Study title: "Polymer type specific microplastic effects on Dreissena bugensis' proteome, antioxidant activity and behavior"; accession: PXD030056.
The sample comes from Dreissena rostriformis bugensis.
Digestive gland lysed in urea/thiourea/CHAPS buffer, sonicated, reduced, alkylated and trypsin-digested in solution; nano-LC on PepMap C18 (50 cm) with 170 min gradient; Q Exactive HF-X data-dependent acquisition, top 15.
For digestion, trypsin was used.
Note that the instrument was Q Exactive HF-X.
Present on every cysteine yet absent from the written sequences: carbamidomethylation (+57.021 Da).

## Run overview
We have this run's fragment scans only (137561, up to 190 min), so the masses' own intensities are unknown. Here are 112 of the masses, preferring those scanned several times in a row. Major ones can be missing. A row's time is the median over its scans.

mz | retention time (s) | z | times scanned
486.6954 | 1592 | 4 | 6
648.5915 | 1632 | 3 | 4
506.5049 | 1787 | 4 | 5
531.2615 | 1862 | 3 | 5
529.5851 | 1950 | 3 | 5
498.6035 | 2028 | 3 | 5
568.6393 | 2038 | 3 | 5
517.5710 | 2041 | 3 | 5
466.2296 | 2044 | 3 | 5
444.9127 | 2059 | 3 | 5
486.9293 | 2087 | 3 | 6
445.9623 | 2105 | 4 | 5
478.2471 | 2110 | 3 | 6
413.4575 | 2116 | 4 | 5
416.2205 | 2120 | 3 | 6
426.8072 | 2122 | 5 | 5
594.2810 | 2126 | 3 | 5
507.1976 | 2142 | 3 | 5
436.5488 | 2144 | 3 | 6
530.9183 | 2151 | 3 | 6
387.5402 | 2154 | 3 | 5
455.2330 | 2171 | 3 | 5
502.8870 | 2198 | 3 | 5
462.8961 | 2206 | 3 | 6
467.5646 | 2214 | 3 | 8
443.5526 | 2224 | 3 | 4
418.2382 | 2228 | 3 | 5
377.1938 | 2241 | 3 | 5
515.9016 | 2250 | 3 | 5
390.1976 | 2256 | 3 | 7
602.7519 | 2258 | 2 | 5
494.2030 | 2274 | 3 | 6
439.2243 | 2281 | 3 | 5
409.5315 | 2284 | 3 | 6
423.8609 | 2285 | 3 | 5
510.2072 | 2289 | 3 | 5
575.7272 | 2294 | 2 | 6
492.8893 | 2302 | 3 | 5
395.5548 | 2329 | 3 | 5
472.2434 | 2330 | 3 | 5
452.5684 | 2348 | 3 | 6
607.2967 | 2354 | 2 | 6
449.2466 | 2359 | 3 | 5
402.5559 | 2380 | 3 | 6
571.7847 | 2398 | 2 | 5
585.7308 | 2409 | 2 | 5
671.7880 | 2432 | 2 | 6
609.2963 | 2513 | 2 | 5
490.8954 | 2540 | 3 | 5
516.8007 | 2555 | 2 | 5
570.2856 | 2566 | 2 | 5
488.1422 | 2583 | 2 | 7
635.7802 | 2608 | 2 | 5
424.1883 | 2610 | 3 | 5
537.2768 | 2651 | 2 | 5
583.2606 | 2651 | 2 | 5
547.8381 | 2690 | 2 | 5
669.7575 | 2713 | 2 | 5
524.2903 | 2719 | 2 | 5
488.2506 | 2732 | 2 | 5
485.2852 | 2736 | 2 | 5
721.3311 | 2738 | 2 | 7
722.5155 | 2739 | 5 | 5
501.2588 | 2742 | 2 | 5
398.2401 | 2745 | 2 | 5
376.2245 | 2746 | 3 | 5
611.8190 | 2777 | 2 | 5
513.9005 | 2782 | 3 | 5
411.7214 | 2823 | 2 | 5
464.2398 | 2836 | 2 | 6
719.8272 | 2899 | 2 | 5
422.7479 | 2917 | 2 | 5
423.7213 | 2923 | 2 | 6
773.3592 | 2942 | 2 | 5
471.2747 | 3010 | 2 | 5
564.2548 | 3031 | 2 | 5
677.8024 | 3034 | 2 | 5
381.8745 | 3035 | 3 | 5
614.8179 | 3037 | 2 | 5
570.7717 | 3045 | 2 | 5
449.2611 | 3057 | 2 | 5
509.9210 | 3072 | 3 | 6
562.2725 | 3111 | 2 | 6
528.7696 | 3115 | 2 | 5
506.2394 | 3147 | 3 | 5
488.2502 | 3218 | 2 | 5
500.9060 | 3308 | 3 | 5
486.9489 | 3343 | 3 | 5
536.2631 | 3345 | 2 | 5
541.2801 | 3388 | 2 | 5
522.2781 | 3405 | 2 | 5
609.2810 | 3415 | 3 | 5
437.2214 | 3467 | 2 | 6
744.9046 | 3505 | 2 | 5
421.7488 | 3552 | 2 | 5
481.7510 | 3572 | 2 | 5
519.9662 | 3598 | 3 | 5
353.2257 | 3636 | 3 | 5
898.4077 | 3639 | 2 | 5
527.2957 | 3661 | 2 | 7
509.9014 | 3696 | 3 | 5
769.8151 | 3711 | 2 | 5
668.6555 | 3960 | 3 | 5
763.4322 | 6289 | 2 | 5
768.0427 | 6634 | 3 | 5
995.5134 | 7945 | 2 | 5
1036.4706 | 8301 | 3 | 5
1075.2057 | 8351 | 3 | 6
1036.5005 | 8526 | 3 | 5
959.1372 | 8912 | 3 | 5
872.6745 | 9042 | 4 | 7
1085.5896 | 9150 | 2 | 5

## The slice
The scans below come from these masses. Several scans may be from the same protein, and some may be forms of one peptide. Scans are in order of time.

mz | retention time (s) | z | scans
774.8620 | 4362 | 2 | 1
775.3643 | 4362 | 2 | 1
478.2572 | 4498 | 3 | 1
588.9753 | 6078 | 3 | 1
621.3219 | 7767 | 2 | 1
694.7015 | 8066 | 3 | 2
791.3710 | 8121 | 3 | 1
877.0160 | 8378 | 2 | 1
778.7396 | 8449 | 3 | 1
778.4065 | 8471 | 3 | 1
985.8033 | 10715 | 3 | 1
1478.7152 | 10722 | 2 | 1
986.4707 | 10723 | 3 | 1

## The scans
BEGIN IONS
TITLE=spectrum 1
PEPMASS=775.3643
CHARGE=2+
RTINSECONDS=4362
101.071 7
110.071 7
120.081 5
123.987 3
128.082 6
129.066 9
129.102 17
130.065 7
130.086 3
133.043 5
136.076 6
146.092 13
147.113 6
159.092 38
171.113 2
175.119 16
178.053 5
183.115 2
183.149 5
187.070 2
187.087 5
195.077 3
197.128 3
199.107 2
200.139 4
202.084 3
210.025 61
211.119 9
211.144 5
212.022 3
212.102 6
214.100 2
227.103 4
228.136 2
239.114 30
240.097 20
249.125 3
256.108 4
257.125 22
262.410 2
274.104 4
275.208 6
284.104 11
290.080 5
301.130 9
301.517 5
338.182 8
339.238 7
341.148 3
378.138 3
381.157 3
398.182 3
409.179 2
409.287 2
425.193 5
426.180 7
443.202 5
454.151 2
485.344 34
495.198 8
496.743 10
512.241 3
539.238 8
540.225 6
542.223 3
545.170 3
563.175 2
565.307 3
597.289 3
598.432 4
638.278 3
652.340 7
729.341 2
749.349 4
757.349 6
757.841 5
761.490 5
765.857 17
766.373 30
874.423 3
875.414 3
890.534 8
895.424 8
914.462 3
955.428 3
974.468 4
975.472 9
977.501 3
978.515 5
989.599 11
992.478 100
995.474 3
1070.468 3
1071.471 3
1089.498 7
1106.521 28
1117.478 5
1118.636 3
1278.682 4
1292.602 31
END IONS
Top hit: QQWNPENSNIYR at M+1
Assignment confidence: 0.99
Close rivals: nothing close
Protein: Fe2OG dioxygenase domain-containing protein (DPMN_189505, A0A9D4DVM4, Dreissena polymorpha)
Fragment annotation:
- 992.478: y8
- 159.092: immonium W
- 1292.602: y10
- 239.114: b2-H2O
- 1106.521: y9
- 257.125: b2
- 240.097: b2-NH3
- 765.857: precursor-H2O(2+)
- 175.119: y1
- 496.743: y8(2+)
- 301.130: WN internal
- 975.472: y8-H2O 13C
- 338.182: y2
- 895.424: y7
- 539.238: b4-H2O
- 426.180: b3-NH3
- 101.071: a1
- 652.340: y5
- 1089.498: y9-NH3
- 540.225: b4-NH3
- 212.102: NP internal
- 136.076: immonium Y
- 443.202: b3
- 425.193: b3-H2O
- 227.103: PE internal
- 749.349: y6-NH3
- 200.139: NI-CO internal
- 974.468: y8-H2O
- 398.182: WNP internal
- 565.307: y4
- 542.223: PENSN internal
- 202.084: NS internal
- 199.107: PE-CO internal
- 228.136: NI internal

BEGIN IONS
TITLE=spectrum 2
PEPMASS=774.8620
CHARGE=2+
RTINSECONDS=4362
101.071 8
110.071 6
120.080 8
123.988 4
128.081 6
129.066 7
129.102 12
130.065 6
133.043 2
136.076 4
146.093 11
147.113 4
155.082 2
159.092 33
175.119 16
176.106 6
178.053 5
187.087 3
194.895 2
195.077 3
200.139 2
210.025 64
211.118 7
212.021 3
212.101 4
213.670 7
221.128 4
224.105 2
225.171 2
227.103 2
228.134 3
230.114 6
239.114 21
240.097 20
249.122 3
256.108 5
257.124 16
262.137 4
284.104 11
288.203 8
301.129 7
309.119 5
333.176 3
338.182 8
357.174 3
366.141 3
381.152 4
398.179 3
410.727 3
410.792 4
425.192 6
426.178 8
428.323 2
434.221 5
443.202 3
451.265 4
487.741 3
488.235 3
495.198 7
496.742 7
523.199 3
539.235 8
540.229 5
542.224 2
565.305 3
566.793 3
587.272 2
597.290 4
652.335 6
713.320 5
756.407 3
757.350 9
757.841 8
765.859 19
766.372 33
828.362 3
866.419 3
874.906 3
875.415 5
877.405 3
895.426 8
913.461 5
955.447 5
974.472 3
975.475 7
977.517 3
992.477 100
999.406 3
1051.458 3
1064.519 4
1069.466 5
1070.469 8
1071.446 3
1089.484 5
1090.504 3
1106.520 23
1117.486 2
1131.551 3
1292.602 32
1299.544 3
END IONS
Top hit: QQWNPENSNIYR
Assignment confidence: 0.99
Close rivals: nothing close
Protein: Fe2OG dioxygenase domain-containing protein (DPMN_189505, A0A9D4DVM4, Dreissena polymorpha)
Fragment annotation:
- 992.477: y8
- 159.092: immonium W
- 1292.602: y10
- 1106.520: y9
- 239.114: b2-H2O
- 240.097: b2-NH3
- 765.859: precursor-H2O(2+)
- 257.124: b2
- 175.119: y1
- 539.235: b4-H2O
- 895.426: y7
- 426.178: b3-NH3
- 338.182: y2
- 101.071: a1
- 301.129: WN internal
- 496.742: y8(2+)
- 652.335: y5
- 425.192: b3-H2O
- 1089.484: y9-NH3
- 212.101: NP internal
- 136.076: immonium Y
- 451.265: y3
- 398.179: WNP internal
- 443.202: b3
- 974.472: y8-H2O
- 228.134: NI internal
- 565.305: y4
- 487.741: y8-H2O(2+)
- 227.103: PE internal
- 200.139: NI-CO internal

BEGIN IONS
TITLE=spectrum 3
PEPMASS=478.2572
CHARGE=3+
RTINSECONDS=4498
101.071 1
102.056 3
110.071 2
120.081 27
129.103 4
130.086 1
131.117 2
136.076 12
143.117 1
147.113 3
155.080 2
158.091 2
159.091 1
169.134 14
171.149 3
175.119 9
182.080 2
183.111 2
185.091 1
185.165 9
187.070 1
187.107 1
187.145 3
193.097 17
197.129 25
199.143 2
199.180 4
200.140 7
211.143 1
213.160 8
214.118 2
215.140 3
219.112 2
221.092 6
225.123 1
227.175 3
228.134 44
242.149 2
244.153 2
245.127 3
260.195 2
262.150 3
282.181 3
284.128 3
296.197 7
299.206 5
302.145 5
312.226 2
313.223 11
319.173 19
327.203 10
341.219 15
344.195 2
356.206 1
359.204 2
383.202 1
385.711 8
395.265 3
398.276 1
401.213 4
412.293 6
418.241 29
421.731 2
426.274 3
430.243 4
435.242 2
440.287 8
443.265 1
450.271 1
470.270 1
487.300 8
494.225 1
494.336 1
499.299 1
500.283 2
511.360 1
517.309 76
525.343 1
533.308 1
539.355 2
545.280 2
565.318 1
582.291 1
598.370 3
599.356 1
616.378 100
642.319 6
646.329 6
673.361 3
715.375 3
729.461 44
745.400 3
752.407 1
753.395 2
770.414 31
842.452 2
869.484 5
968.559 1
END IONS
Top hit: GYFPVVPGEPSRK
Assignment confidence: 0.99
Close rivals: nothing close
Protein: Fe2OG dioxygenase domain-containing protein (DPMN_189505, A0A9D4DVM4, Dreissena polymorpha)
Fragment annotation:
- 770.414: y7
- 120.081: immonium F
- 193.097: a2
- 136.076: immonium Y
- 487.300: y4
- 385.711: y7(2+)
- 221.092: b2
- 869.484: y8
- 129.103: y1-H2O
- 102.056: immonium E
- 147.113: y1
- 673.361: y6
- 435.242: y8(2+)
- 244.153: y4(2+)
- 753.395: y7-NH3
- 968.559: y9
- 470.270: y4-NH3
- 533.308: y10(2+)
- 752.407: y7-H2O
- 130.086: y1-NH3

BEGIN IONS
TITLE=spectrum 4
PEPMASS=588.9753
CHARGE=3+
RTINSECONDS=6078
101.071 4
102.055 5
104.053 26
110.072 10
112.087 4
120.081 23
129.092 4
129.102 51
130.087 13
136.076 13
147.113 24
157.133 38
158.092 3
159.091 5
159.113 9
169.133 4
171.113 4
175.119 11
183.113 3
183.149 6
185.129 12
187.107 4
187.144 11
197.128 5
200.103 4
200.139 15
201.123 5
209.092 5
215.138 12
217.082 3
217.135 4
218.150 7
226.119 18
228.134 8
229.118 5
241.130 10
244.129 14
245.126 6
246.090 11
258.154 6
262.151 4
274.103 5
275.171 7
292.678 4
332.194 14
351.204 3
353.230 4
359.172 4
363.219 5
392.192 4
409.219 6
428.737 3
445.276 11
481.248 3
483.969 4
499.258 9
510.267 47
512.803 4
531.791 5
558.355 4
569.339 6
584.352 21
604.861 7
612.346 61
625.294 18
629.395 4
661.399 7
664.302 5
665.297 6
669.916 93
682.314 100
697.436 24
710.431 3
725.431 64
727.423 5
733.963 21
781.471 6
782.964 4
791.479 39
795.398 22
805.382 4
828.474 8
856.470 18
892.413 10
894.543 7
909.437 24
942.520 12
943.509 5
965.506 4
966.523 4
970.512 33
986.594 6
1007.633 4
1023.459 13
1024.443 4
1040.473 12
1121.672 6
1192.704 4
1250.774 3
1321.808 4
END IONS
Top hit: TRPGSLIMNIGDTFSR
Assignment confidence: 0.99
Close rivals: nothing close
Protein: Fe2OG dioxygenase domain-containing protein (DPMN_189505, A0A9D4DVM4, Dreissena polymorpha)
Fragment annotation:
- 682.314: y6
- 725.431: b7
- 612.346: b6
- 510.267: y4
- 970.512: b9
- 104.053: immonium M
- 909.437: y8
- 697.436: a7
- 120.081: immonium F
- 795.398: y7
- 584.352: a6
- 856.470: b8
- 625.294: y5
- 200.139: NI-CO internal
- 1023.459: y9-NH3
- 942.520: a9
- 1040.473: y9
- 175.119: y1
- 246.090: MN internal
- 892.413: y8-NH3
- 241.130: b2-NH3
- 499.258: b5
- 828.474: a8
- 228.134: NI internal
- 665.297: y6-NH3
- 258.154: b2
- 245.126: y2-NH3
- 409.219: y3
- 274.103: GDT internal
- 201.123: SL internal
- 363.219: b7(2+)
- 664.302: y6-H2O
- 392.192: y3-NH3
- 112.087: immonium R-NH3
- 262.151: y2
- 171.113: IG internal
- 359.172: IMN internal
- 481.248: b5-H2O
- 217.082: DT internal
- 183.113: SL-H2O internal
- 428.737: b8(2+)
- 158.092: y1-NH3

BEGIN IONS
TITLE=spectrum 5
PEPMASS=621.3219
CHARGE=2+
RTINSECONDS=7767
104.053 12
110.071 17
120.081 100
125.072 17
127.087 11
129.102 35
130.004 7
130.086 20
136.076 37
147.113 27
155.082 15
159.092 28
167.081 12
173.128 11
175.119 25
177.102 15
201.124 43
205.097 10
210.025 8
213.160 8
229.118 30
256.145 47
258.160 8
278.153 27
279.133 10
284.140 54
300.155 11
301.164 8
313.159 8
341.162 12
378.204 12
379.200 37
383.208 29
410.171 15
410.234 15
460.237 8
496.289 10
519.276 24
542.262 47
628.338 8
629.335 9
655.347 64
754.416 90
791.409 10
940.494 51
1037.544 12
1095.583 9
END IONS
Top hit: FGPWVLYTMK
Assignment confidence: 0.99
Close rivals: nothing close
Protein: Fe2OG dioxygenase domain-containing protein (DPMN_189505, A0A9D4DVM4, Dreissena polymorpha)
Fragment annotation:
- 120.081: immonium F
- 754.416: y6
- 655.347: y5
- 284.140: b3-H2O
- 940.494: y7
- 542.262: y4
- 379.200: y3
- 136.076: immonium Y
- 129.102: y1-H2O
- 383.208: PWV internal
- 159.092: immonium W
- 278.153: y2
- 147.113: y1
- 519.276: y8(2+)
- 130.086: y1-NH3
- 155.082: GP internal
- 177.102: a2
- 1037.544: y8
- 378.204: LYT internal
- 104.053: immonium M
- 341.162: GPW internal
- 127.087: GP-CO internal
- 205.097: b2
- 496.289: PWVL internal
- 213.160: VL internal

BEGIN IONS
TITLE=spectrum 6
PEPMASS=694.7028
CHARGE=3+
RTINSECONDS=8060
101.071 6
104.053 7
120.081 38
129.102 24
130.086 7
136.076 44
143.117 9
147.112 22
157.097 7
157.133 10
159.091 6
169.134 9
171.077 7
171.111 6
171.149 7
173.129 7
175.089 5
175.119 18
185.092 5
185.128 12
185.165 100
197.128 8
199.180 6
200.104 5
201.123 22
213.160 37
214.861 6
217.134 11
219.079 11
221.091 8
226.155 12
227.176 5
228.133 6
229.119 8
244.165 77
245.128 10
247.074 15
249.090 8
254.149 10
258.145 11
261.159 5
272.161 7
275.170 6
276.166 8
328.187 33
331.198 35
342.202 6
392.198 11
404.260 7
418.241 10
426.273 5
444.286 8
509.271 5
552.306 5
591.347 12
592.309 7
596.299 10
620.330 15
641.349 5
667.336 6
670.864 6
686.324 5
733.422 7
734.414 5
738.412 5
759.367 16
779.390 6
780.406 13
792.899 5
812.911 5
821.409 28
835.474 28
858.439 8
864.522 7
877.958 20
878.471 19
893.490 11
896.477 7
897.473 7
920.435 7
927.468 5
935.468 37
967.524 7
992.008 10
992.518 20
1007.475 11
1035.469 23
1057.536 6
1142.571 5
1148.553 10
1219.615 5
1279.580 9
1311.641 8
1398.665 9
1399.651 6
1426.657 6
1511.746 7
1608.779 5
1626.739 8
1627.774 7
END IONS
Top hit: VLDIGEDRYSVPFFLSPK
Assignment confidence: 0.85
Close rivals: VIDIGEDRYSVPFFLSPK [0.15]
Protein: Fe2OG dioxygenase domain-containing protein (DPMN_189505, A0A9D4DVM4, Dreissena polymorpha)
Fragment annotation for the first candidate:
- 185.165: a2
- 244.165: y2
- 136.076: immonium Y
- 120.081: immonium F
- 213.160: b2
- 935.468: y16(2+)
- 331.198: y3
- 328.187: b3
- 821.409: y14(2+)
- 835.474: y7
- 129.102: y1-H2O
- 147.112: y1
- 201.123: LS internal
- 992.518: y17(2+) 13C
- 877.958: y15(2+)
- 591.347: y5
- 226.155: y2-H2O
- 392.198: PFF internal
- 217.134: PF-CO internal
- 245.128: PF internal
- 418.241: y7(2+)
- 992.008: y17(2+)
- 1148.553: b10
- 143.117: IG-CO internal
- 169.134: VP-CO internal
- 197.128: VP internal
- 444.286: y4
- 229.119: LD internal
- 592.309: PFFLS internal
- 173.129: LS-CO internal
- 130.086: y1-NH3
- 157.097: y3-H2O(2+)
- 342.202: LDI internal
- 171.111: IG internal
- 670.864: y11(2+)
- 738.412: y6
- 261.159: FL internal
- 812.911: y14-NH3(2+)
- 185.092: SP internal
- 426.273: y4-H2O
- 792.899: y13(2+)

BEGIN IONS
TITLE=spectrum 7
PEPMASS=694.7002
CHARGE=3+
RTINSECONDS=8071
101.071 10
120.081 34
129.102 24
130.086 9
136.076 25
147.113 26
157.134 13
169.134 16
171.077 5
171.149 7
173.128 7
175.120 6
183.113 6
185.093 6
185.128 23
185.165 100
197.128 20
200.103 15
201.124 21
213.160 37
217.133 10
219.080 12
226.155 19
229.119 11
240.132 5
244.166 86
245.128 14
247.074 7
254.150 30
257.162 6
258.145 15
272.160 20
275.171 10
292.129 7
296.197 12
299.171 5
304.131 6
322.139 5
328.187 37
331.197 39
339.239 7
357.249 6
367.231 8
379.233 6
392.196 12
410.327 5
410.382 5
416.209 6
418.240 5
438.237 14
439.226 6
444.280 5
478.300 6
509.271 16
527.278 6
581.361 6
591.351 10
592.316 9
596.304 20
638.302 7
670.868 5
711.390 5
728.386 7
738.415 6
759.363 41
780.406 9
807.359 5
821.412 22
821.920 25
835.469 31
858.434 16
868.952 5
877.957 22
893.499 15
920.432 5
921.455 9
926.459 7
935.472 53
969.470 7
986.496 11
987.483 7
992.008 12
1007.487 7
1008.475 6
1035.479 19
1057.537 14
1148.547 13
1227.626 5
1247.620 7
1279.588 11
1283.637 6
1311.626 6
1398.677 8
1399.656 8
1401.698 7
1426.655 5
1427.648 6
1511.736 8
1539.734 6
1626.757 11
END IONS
Same precursor as scan 6 and at about the same time. The peaks in common include that scan's y6, y7, y7(2+), y11(2+), y14(2+), y15(2+), y16(2+) and y17(2+).
Top hit: VLDIGEDRYSVPFFLSPK
Assignment confidence: 0.85
Close rivals: VIDIGEDRYSVPFFLSPK [0.15]
Protein: Fe2OG dioxygenase domain-containing protein (DPMN_189505, A0A9D4DVM4, Dreissena polymorpha)
Fragment annotation for the first candidate:
- 185.165: a2
- 244.166: y2
- 935.472: y16(2+)
- 331.197: y3
- 328.187: b3
- 213.160: b2
- 120.081: immonium F
- 835.469: y7
- 147.113: y1
- 821.920: y14(2+) 13C
- 136.076: immonium Y
- 129.102: y1-H2O
- 821.412: y14(2+)
- 877.957: y15(2+)
- 201.124: LS internal
- 197.128: VP internal
- 226.155: y2-H2O
- 169.134: VP-CO internal
- 245.128: PF internal
- 1148.547: b10
- 992.008: y17(2+)
- 392.196: PFF internal
- 229.119: LD internal
- 591.351: y5
- 217.133: PF-CO internal
- 592.316: PFFLS internal
- 130.086: y1-NH3
- 926.459: y16-H2O(2+)
- 1247.620: b11
- 728.386: y12(2+)
- 173.128: LS-CO internal
- 738.415: y6
- 183.113: LS-H2O internal
- 185.093: SP internal
- 444.280: y4
- 868.952: y15-H2O(2+)
- 418.240: y7(2+)
- 670.868: y11(2+)

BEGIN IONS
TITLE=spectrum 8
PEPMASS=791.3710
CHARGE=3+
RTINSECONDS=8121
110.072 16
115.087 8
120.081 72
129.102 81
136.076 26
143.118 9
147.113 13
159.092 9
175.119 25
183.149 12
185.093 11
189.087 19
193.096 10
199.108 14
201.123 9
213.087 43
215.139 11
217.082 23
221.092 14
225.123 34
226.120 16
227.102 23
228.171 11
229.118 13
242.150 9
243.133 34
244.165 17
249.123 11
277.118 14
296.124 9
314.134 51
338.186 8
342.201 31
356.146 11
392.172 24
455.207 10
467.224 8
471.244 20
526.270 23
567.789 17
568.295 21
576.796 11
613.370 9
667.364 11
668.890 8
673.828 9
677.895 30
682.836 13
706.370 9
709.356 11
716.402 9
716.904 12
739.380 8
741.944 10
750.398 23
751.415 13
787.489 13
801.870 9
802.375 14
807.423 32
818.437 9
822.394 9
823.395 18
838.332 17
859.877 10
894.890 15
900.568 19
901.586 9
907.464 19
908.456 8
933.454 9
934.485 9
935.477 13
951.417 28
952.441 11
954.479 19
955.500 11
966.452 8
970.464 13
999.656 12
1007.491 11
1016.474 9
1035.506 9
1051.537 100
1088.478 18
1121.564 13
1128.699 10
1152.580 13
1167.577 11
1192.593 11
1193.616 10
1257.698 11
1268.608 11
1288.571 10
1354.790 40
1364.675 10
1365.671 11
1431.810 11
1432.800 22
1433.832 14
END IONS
Top hit: (ac)-SLVEIADGAGETVHLTETDGCR
Assignment confidence: 0.99
Close rivals: nothing close
Protein: Sulfotransferase domain-containing protein (DPMN_071667, A0A9D3Z340, Dreissena polymorpha)
Fragment annotation:
- 225.123: b2-H2O
- 243.133: b2
- 342.201: b3
- 951.417: y8
- 175.119: y1
- 392.172: y3
- 471.244: b4
- 1088.478: y9
- 838.332: y7
- 110.072: immonium H
- 894.890: y17(2+)
- 802.375: y15(2+) 13C
- 215.139: a2
- 1288.571: y11
- 801.870: y15(2+)
- 933.454: b18(2+)

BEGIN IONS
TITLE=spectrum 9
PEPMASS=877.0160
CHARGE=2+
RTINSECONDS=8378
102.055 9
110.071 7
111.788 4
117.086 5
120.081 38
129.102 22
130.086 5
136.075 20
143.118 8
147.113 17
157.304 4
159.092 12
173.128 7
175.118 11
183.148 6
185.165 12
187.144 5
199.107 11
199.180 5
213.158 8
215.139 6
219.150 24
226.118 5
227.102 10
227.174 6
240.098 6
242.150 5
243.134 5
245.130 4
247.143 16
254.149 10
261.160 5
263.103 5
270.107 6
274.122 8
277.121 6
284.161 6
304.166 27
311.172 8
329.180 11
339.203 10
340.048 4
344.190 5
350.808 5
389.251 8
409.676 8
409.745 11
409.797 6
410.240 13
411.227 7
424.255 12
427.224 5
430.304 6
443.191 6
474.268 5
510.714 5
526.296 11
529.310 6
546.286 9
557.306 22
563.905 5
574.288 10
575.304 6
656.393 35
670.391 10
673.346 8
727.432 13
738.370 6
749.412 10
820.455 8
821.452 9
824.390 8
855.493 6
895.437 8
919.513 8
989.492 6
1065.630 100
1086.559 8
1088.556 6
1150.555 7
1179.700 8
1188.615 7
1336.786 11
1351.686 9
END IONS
Top hit: FVGLGTIPLQAPELAVK
Assignment confidence: 0.99
Close rivals: nothing close
Protein: 2-amino-3-carboxymuconate-6-semialdehyde decarboxylase (DPMN_018115, A0A9D4NEJ3, Dreissena polymorpha)
Fragment annotation:
- 1065.630: y10
- 120.081: immonium F
- 656.393: y6
- 304.166: b3
- 219.150: a2
- 557.306: b6-H2O
- 129.102: y1-H2O
- 147.113: y1
- 247.143: b2
- 727.432: y7
- 410.240: PLQA internal
- 1336.786: y13
- 329.180: GLGT internal
- 339.203: PLQ internal
- 670.391: b7-H2O
- 102.055: immonium E
- 430.304: y4
- 855.493: y8
- 130.086: y1-NH3
- 474.268: b5

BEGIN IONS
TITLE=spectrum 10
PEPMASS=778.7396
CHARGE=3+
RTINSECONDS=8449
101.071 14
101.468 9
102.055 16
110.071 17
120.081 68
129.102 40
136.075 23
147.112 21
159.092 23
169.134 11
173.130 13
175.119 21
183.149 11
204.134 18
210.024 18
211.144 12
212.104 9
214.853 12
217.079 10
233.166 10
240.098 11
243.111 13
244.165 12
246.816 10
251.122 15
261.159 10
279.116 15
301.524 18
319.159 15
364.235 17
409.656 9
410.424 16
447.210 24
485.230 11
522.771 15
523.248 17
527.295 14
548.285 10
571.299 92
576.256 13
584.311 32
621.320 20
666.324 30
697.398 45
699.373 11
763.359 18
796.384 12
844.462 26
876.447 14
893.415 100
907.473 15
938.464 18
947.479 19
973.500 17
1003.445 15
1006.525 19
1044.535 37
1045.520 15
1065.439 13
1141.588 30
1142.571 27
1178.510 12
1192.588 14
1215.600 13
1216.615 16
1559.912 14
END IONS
Top hit: ILHYPPWVGEPPAIAMLEDGK at M+1
Assignment confidence: 0.99
Close rivals: nothing close
Protein: Fe2OG dioxygenase domain-containing protein (DPMN_189505, A0A9D4DVM4, Dreissena polymorpha)
Fragment annotation:
- 571.299: y11(2+)
- 129.102: y1-H2O
- 1044.535: y10
- 1141.588: y11
- 666.324: PPWVGE internal
- 159.092: immonium W
- 136.075: immonium Y
- 147.112: y1
- 947.479: y9
- 204.134: y2
- 763.359: y7
- 110.071: immonium H
- 364.235: b3
- 102.055: immonium E
- 319.159: y3
- 907.473: b7
- 522.771: y10(2+)
- 527.295: b4
- 876.447: y8

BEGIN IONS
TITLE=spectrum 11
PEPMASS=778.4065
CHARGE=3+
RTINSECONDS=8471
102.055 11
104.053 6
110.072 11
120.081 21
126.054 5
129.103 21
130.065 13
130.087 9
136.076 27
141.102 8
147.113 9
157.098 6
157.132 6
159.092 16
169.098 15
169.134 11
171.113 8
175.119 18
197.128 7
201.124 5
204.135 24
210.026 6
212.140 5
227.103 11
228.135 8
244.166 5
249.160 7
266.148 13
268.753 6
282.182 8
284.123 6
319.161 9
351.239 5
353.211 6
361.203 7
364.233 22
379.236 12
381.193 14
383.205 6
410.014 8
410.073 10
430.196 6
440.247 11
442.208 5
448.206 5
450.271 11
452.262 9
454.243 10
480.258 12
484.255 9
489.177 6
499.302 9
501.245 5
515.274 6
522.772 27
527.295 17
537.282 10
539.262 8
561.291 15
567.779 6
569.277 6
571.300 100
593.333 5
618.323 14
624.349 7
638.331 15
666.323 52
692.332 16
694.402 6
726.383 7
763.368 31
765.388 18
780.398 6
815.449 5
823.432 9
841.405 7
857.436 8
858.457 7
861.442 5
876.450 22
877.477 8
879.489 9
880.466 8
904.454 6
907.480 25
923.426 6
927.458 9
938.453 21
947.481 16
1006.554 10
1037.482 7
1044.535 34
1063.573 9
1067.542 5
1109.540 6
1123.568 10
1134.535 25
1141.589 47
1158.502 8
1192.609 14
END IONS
Top hit: ILHYPPWVGEPPAIAMLEDGK
Assignment confidence: 0.99
Close rivals: nothing close
Protein: Fe2OG dioxygenase domain-containing protein (DPMN_189505, A0A9D4DVM4, Dreissena polymorpha)
Fragment annotation:
- 571.300: y11(2+)
- 666.323: PPWVGE internal
- 1141.589: y11
- 1044.535: y10
- 763.368: y7
- 136.076: immonium Y
- 522.772: y10(2+)
- 907.480: b7
- 204.135: y2
- 876.450: y8
- 364.233: b3
- 129.103: y1-H2O
- 527.295: b4
- 947.481: y9
- 692.332: y6
- 159.092: immonium W
- 561.291: y5
- 169.098: PA internal
- 381.193: PPW internal
- 1192.609: b10
- 266.148: PPA internal
- 480.258: PPWV internal
- 379.236: PPAI internal
- 102.055: immonium E
- 450.271: PPAIA internal
- 110.072: immonium H
- 227.103: EP internal
- 454.243: b7(2+)
- 537.282: PPWVG internal
- 1123.568: y11-H2O
- 1006.554: b8
- 130.087: y1-NH3
- 147.113: y1
- 499.302: a4
- 319.161: y3
- 879.489: a7
- 484.255: PAIAM internal
- 1063.573: b9
- 282.182: PAI internal
- 141.102: PA-CO internal
- 624.349: b5
- 361.203: b6(2+)
- 157.098: VG internal
- 284.123: GEP internal
- 430.196: y4-H2O
- 383.205: PWV internal
- 104.053: immonium M
- 448.206: y4

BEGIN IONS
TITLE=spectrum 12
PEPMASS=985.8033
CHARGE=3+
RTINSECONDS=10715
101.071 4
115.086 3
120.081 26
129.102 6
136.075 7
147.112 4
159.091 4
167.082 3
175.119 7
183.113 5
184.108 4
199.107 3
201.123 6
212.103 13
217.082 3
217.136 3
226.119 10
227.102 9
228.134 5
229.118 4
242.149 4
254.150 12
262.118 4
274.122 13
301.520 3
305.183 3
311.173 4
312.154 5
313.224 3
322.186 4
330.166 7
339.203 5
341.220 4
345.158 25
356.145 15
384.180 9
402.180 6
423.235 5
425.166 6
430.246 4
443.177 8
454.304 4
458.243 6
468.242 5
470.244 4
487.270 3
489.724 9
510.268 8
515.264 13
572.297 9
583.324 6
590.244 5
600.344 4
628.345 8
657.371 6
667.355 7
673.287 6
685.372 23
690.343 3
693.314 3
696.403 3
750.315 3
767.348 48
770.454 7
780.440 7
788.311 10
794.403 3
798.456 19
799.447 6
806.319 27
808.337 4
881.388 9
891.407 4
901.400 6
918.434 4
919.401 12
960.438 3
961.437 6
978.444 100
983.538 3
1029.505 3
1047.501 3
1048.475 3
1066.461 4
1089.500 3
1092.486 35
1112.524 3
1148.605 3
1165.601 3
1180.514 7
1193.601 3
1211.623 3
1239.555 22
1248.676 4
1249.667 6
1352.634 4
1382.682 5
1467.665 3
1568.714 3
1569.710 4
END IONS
Top hit: LCAIGLGIPEESFTDLFNPNPCSTFR
Assignment confidence: 0.99
Close rivals: nothing close
Protein: a variant or close relative of Fe2OG dioxygenase domain-containing protein (DPMN_189505, A0A9D4DVM4, Dreissena polymorpha)
Fragment annotation:
- 978.444: y8
- 767.348: y6
- 1092.486: y9
- 120.081: immonium F
- 345.158: b3
- 685.372: b7
- 1239.555: y10
- 798.456: b8
- 356.145: PEE internal
- 212.103: NP internal
- 515.264: b5
- 274.122: b2
- 881.388: y7
- 384.180: y6(2+)
- 227.102: PE internal
- 489.724: y8(2+)
- 443.177: PEES internal
- 510.268: y4
- 628.345: b6
- 330.166: TDL internal
- 770.454: a8
- 175.119: y1
- 780.440: b8-H2O
- 667.355: b7-H2O
- 402.180: CAIG internal
- 458.243: b4
- 201.123: DL-CO internal
- 657.371: a7
- 228.134: GLG internal
- 590.244: PEESF internal
- 312.154: TDL-H2O internal
- 423.235: y3
- 184.108: NP-CO internal
- 242.149: AIG internal
- 262.118: FN internal
- 322.186: y2
- 1569.710: y13 13C
- 430.246: a4
- 341.220: IGLG internal
- 229.118: DL internal
- 1352.634: y11
- 1568.714: y13
- 199.107: PE-CO internal
- 1467.665: y12
- 217.082: ES internal
- 750.315: y6-NH3
- 487.270: a5
- 960.438: y8-H2O

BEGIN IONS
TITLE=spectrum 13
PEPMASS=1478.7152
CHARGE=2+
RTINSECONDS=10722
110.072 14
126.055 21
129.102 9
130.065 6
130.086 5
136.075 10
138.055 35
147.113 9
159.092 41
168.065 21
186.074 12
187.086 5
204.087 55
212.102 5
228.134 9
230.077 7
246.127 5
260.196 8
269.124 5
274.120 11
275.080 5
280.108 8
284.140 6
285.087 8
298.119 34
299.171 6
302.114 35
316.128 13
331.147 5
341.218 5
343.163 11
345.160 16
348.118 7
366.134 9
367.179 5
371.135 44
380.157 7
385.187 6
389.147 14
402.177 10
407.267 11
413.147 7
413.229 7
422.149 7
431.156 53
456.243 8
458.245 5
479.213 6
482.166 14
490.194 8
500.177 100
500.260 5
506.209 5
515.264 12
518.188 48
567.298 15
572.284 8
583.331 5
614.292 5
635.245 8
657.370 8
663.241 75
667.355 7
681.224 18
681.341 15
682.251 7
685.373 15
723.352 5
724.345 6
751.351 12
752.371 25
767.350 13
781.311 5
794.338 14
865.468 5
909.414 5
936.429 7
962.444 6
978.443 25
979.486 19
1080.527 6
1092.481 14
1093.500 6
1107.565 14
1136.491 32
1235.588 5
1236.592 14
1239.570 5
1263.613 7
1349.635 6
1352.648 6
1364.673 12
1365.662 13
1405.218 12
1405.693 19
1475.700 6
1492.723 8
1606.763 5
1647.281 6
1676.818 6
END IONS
Top hit: LCAIGLGIPEESFTDLFNPNPCSTFR at M+1
Assignment confidence: 0.90
Close rivals: nothing close
Protein: a variant or close relative of Fe2OG dioxygenase domain-containing protein (DPMN_189505, A0A9D4DVM4, Dreissena polymorpha)
Fragment annotation:
- 978.443: y8
- 345.160: b3
- 685.373: b7
- 1092.481: y9
- 767.350: y6
- 515.264: b5
- 274.120: b2
- 667.355: b7-H2O
- 1352.648: y11
- 246.127: a2
- 1239.570: y10
- 458.245: b4

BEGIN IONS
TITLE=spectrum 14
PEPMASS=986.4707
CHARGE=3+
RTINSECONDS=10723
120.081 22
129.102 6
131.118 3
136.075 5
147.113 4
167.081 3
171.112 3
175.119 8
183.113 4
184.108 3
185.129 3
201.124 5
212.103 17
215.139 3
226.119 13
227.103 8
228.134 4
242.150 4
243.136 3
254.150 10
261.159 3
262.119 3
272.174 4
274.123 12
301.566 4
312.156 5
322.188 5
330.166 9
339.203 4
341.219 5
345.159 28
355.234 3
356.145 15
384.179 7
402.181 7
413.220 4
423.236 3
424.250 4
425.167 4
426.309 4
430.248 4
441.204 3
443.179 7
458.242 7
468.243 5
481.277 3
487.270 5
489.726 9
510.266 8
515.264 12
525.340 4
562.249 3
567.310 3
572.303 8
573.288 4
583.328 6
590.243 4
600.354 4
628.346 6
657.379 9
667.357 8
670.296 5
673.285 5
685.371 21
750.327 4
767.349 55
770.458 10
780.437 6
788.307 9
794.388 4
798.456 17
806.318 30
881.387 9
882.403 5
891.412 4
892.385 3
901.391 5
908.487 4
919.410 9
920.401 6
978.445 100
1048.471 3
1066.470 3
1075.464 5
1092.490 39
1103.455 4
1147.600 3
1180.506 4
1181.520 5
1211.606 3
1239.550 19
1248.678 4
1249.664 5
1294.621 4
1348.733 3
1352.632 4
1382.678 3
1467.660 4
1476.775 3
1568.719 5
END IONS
Top hit: LCAIGLGIPEESFTDLFNPNPCSTFR at M+2
Assignment confidence: 0.99
Close rivals: nothing close
Protein: a variant or close relative of Fe2OG dioxygenase domain-containing protein (DPMN_189505, A0A9D4DVM4, Dreissena polymorpha)
Fragment annotation:
- 978.445: y8
- 767.349: y6
- 1092.490: y9
- 345.159: b3
- 120.081: immonium F
- 685.371: b7
- 1239.550: y10
- 212.103: NP internal
- 798.456: b8
- 356.145: PEE internal
- 274.123: b2
- 515.264: b5
- 770.458: a8
- 657.379: a7
- 881.387: y7
- 489.726: y8(2+)
- 330.166: TDL internal
- 227.103: PE internal
- 510.266: y4
- 175.119: y1
- 667.357: b7-H2O
- 402.181: CAIG internal
- 458.242: b4
- 443.179: PEES internal
- 384.179: y6(2+)
- 780.437: b8-H2O
- 628.346: b6
- 322.188: y2
- 1568.719: y13
- 341.219: IGLG internal
- 312.156: TDL-H2O internal
- 487.270: a5
- 1075.464: y9-NH3
- 670.296: y5
- 228.134: GLG internal
- 1352.632: y11
- 600.354: a6
- 430.248: a4
- 242.150: AIG internal
- 1467.660: y12
- 590.243: PEESF internal
- 750.327: y6-NH3
- 184.108: NP-CO internal
- 171.112: IG internal
- 423.236: y3
- 262.119: FN internal
- 185.129: AI internal
- 261.159: LF internal
- 441.204: y7(2+)
- 355.234: AIGL internal

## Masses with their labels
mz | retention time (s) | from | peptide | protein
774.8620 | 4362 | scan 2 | QQWNPENSNIYR | Fe2OG dioxygenase domain-containing protein (A0A9D4DVM4)
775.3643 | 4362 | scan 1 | QQWNPENSNIYR at M+1 | Fe2OG dioxygenase domain-containing protein (A0A9D4DVM4)
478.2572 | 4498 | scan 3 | GYFPVVPGEPSRK | Fe2OG dioxygenase domain-containing protein (A0A9D4DVM4)
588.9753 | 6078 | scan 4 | TRPGSLIMNIGDTFSR | Fe2OG dioxygenase domain-containing protein (A0A9D4DVM4)
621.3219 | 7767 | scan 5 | FGPWVLYTMK | Fe2OG dioxygenase domain-containing protein (A0A9D4DVM4)
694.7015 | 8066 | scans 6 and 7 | VLDIGEDRYSVPFFLSPK | Fe2OG dioxygenase domain-containing protein (A0A9D4DVM4)
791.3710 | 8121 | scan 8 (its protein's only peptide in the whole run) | (ac)-SLVEIADGAGETVHLTETDGCR | Sulfotransferase domain-containing protein (A0A9D3Z340) (rests on one peptide)
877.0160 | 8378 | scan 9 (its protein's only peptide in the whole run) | FVGLGTIPLQAPELAVK | 2-amino-3-carboxymuconate-6-semialdehyde decarboxylase (A0A9D4NEJ3) (rests on one peptide)
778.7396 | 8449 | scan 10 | ILHYPPWVGEPPAIAMLEDGK at M+1 | Fe2OG dioxygenase domain-containing protein (A0A9D4DVM4)
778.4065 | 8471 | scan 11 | ILHYPPWVGEPPAIAMLEDGK | Fe2OG dioxygenase domain-containing protein (A0A9D4DVM4)
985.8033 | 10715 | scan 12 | LCAIGLGIPEESFTDLFNPNPCSTFR | a variant or close relative of Fe2OG dioxygenase domain-containing protein (A0A9D4DVM4)
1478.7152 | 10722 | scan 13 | LCAIGLGIPEESFTDLFNPNPCSTFR at M+1 | a variant or close relative of Fe2OG dioxygenase domain-containing protein (A0A9D4DVM4)
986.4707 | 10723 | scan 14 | LCAIGLGIPEESFTDLFNPNPCSTFR at M+2 | a variant or close relative of Fe2OG dioxygenase domain-containing protein (A0A9D4DVM4)

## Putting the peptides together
- Scans 1, 2, 3, 4, 5, 6, 7, 10, 11, 12, 13 and 14: 7 peptides of Fe2OG dioxygenase domain-containing protein (DPMN_189505, A0A9D4DVM4, Dreissena polymorpha) or of its close relatives.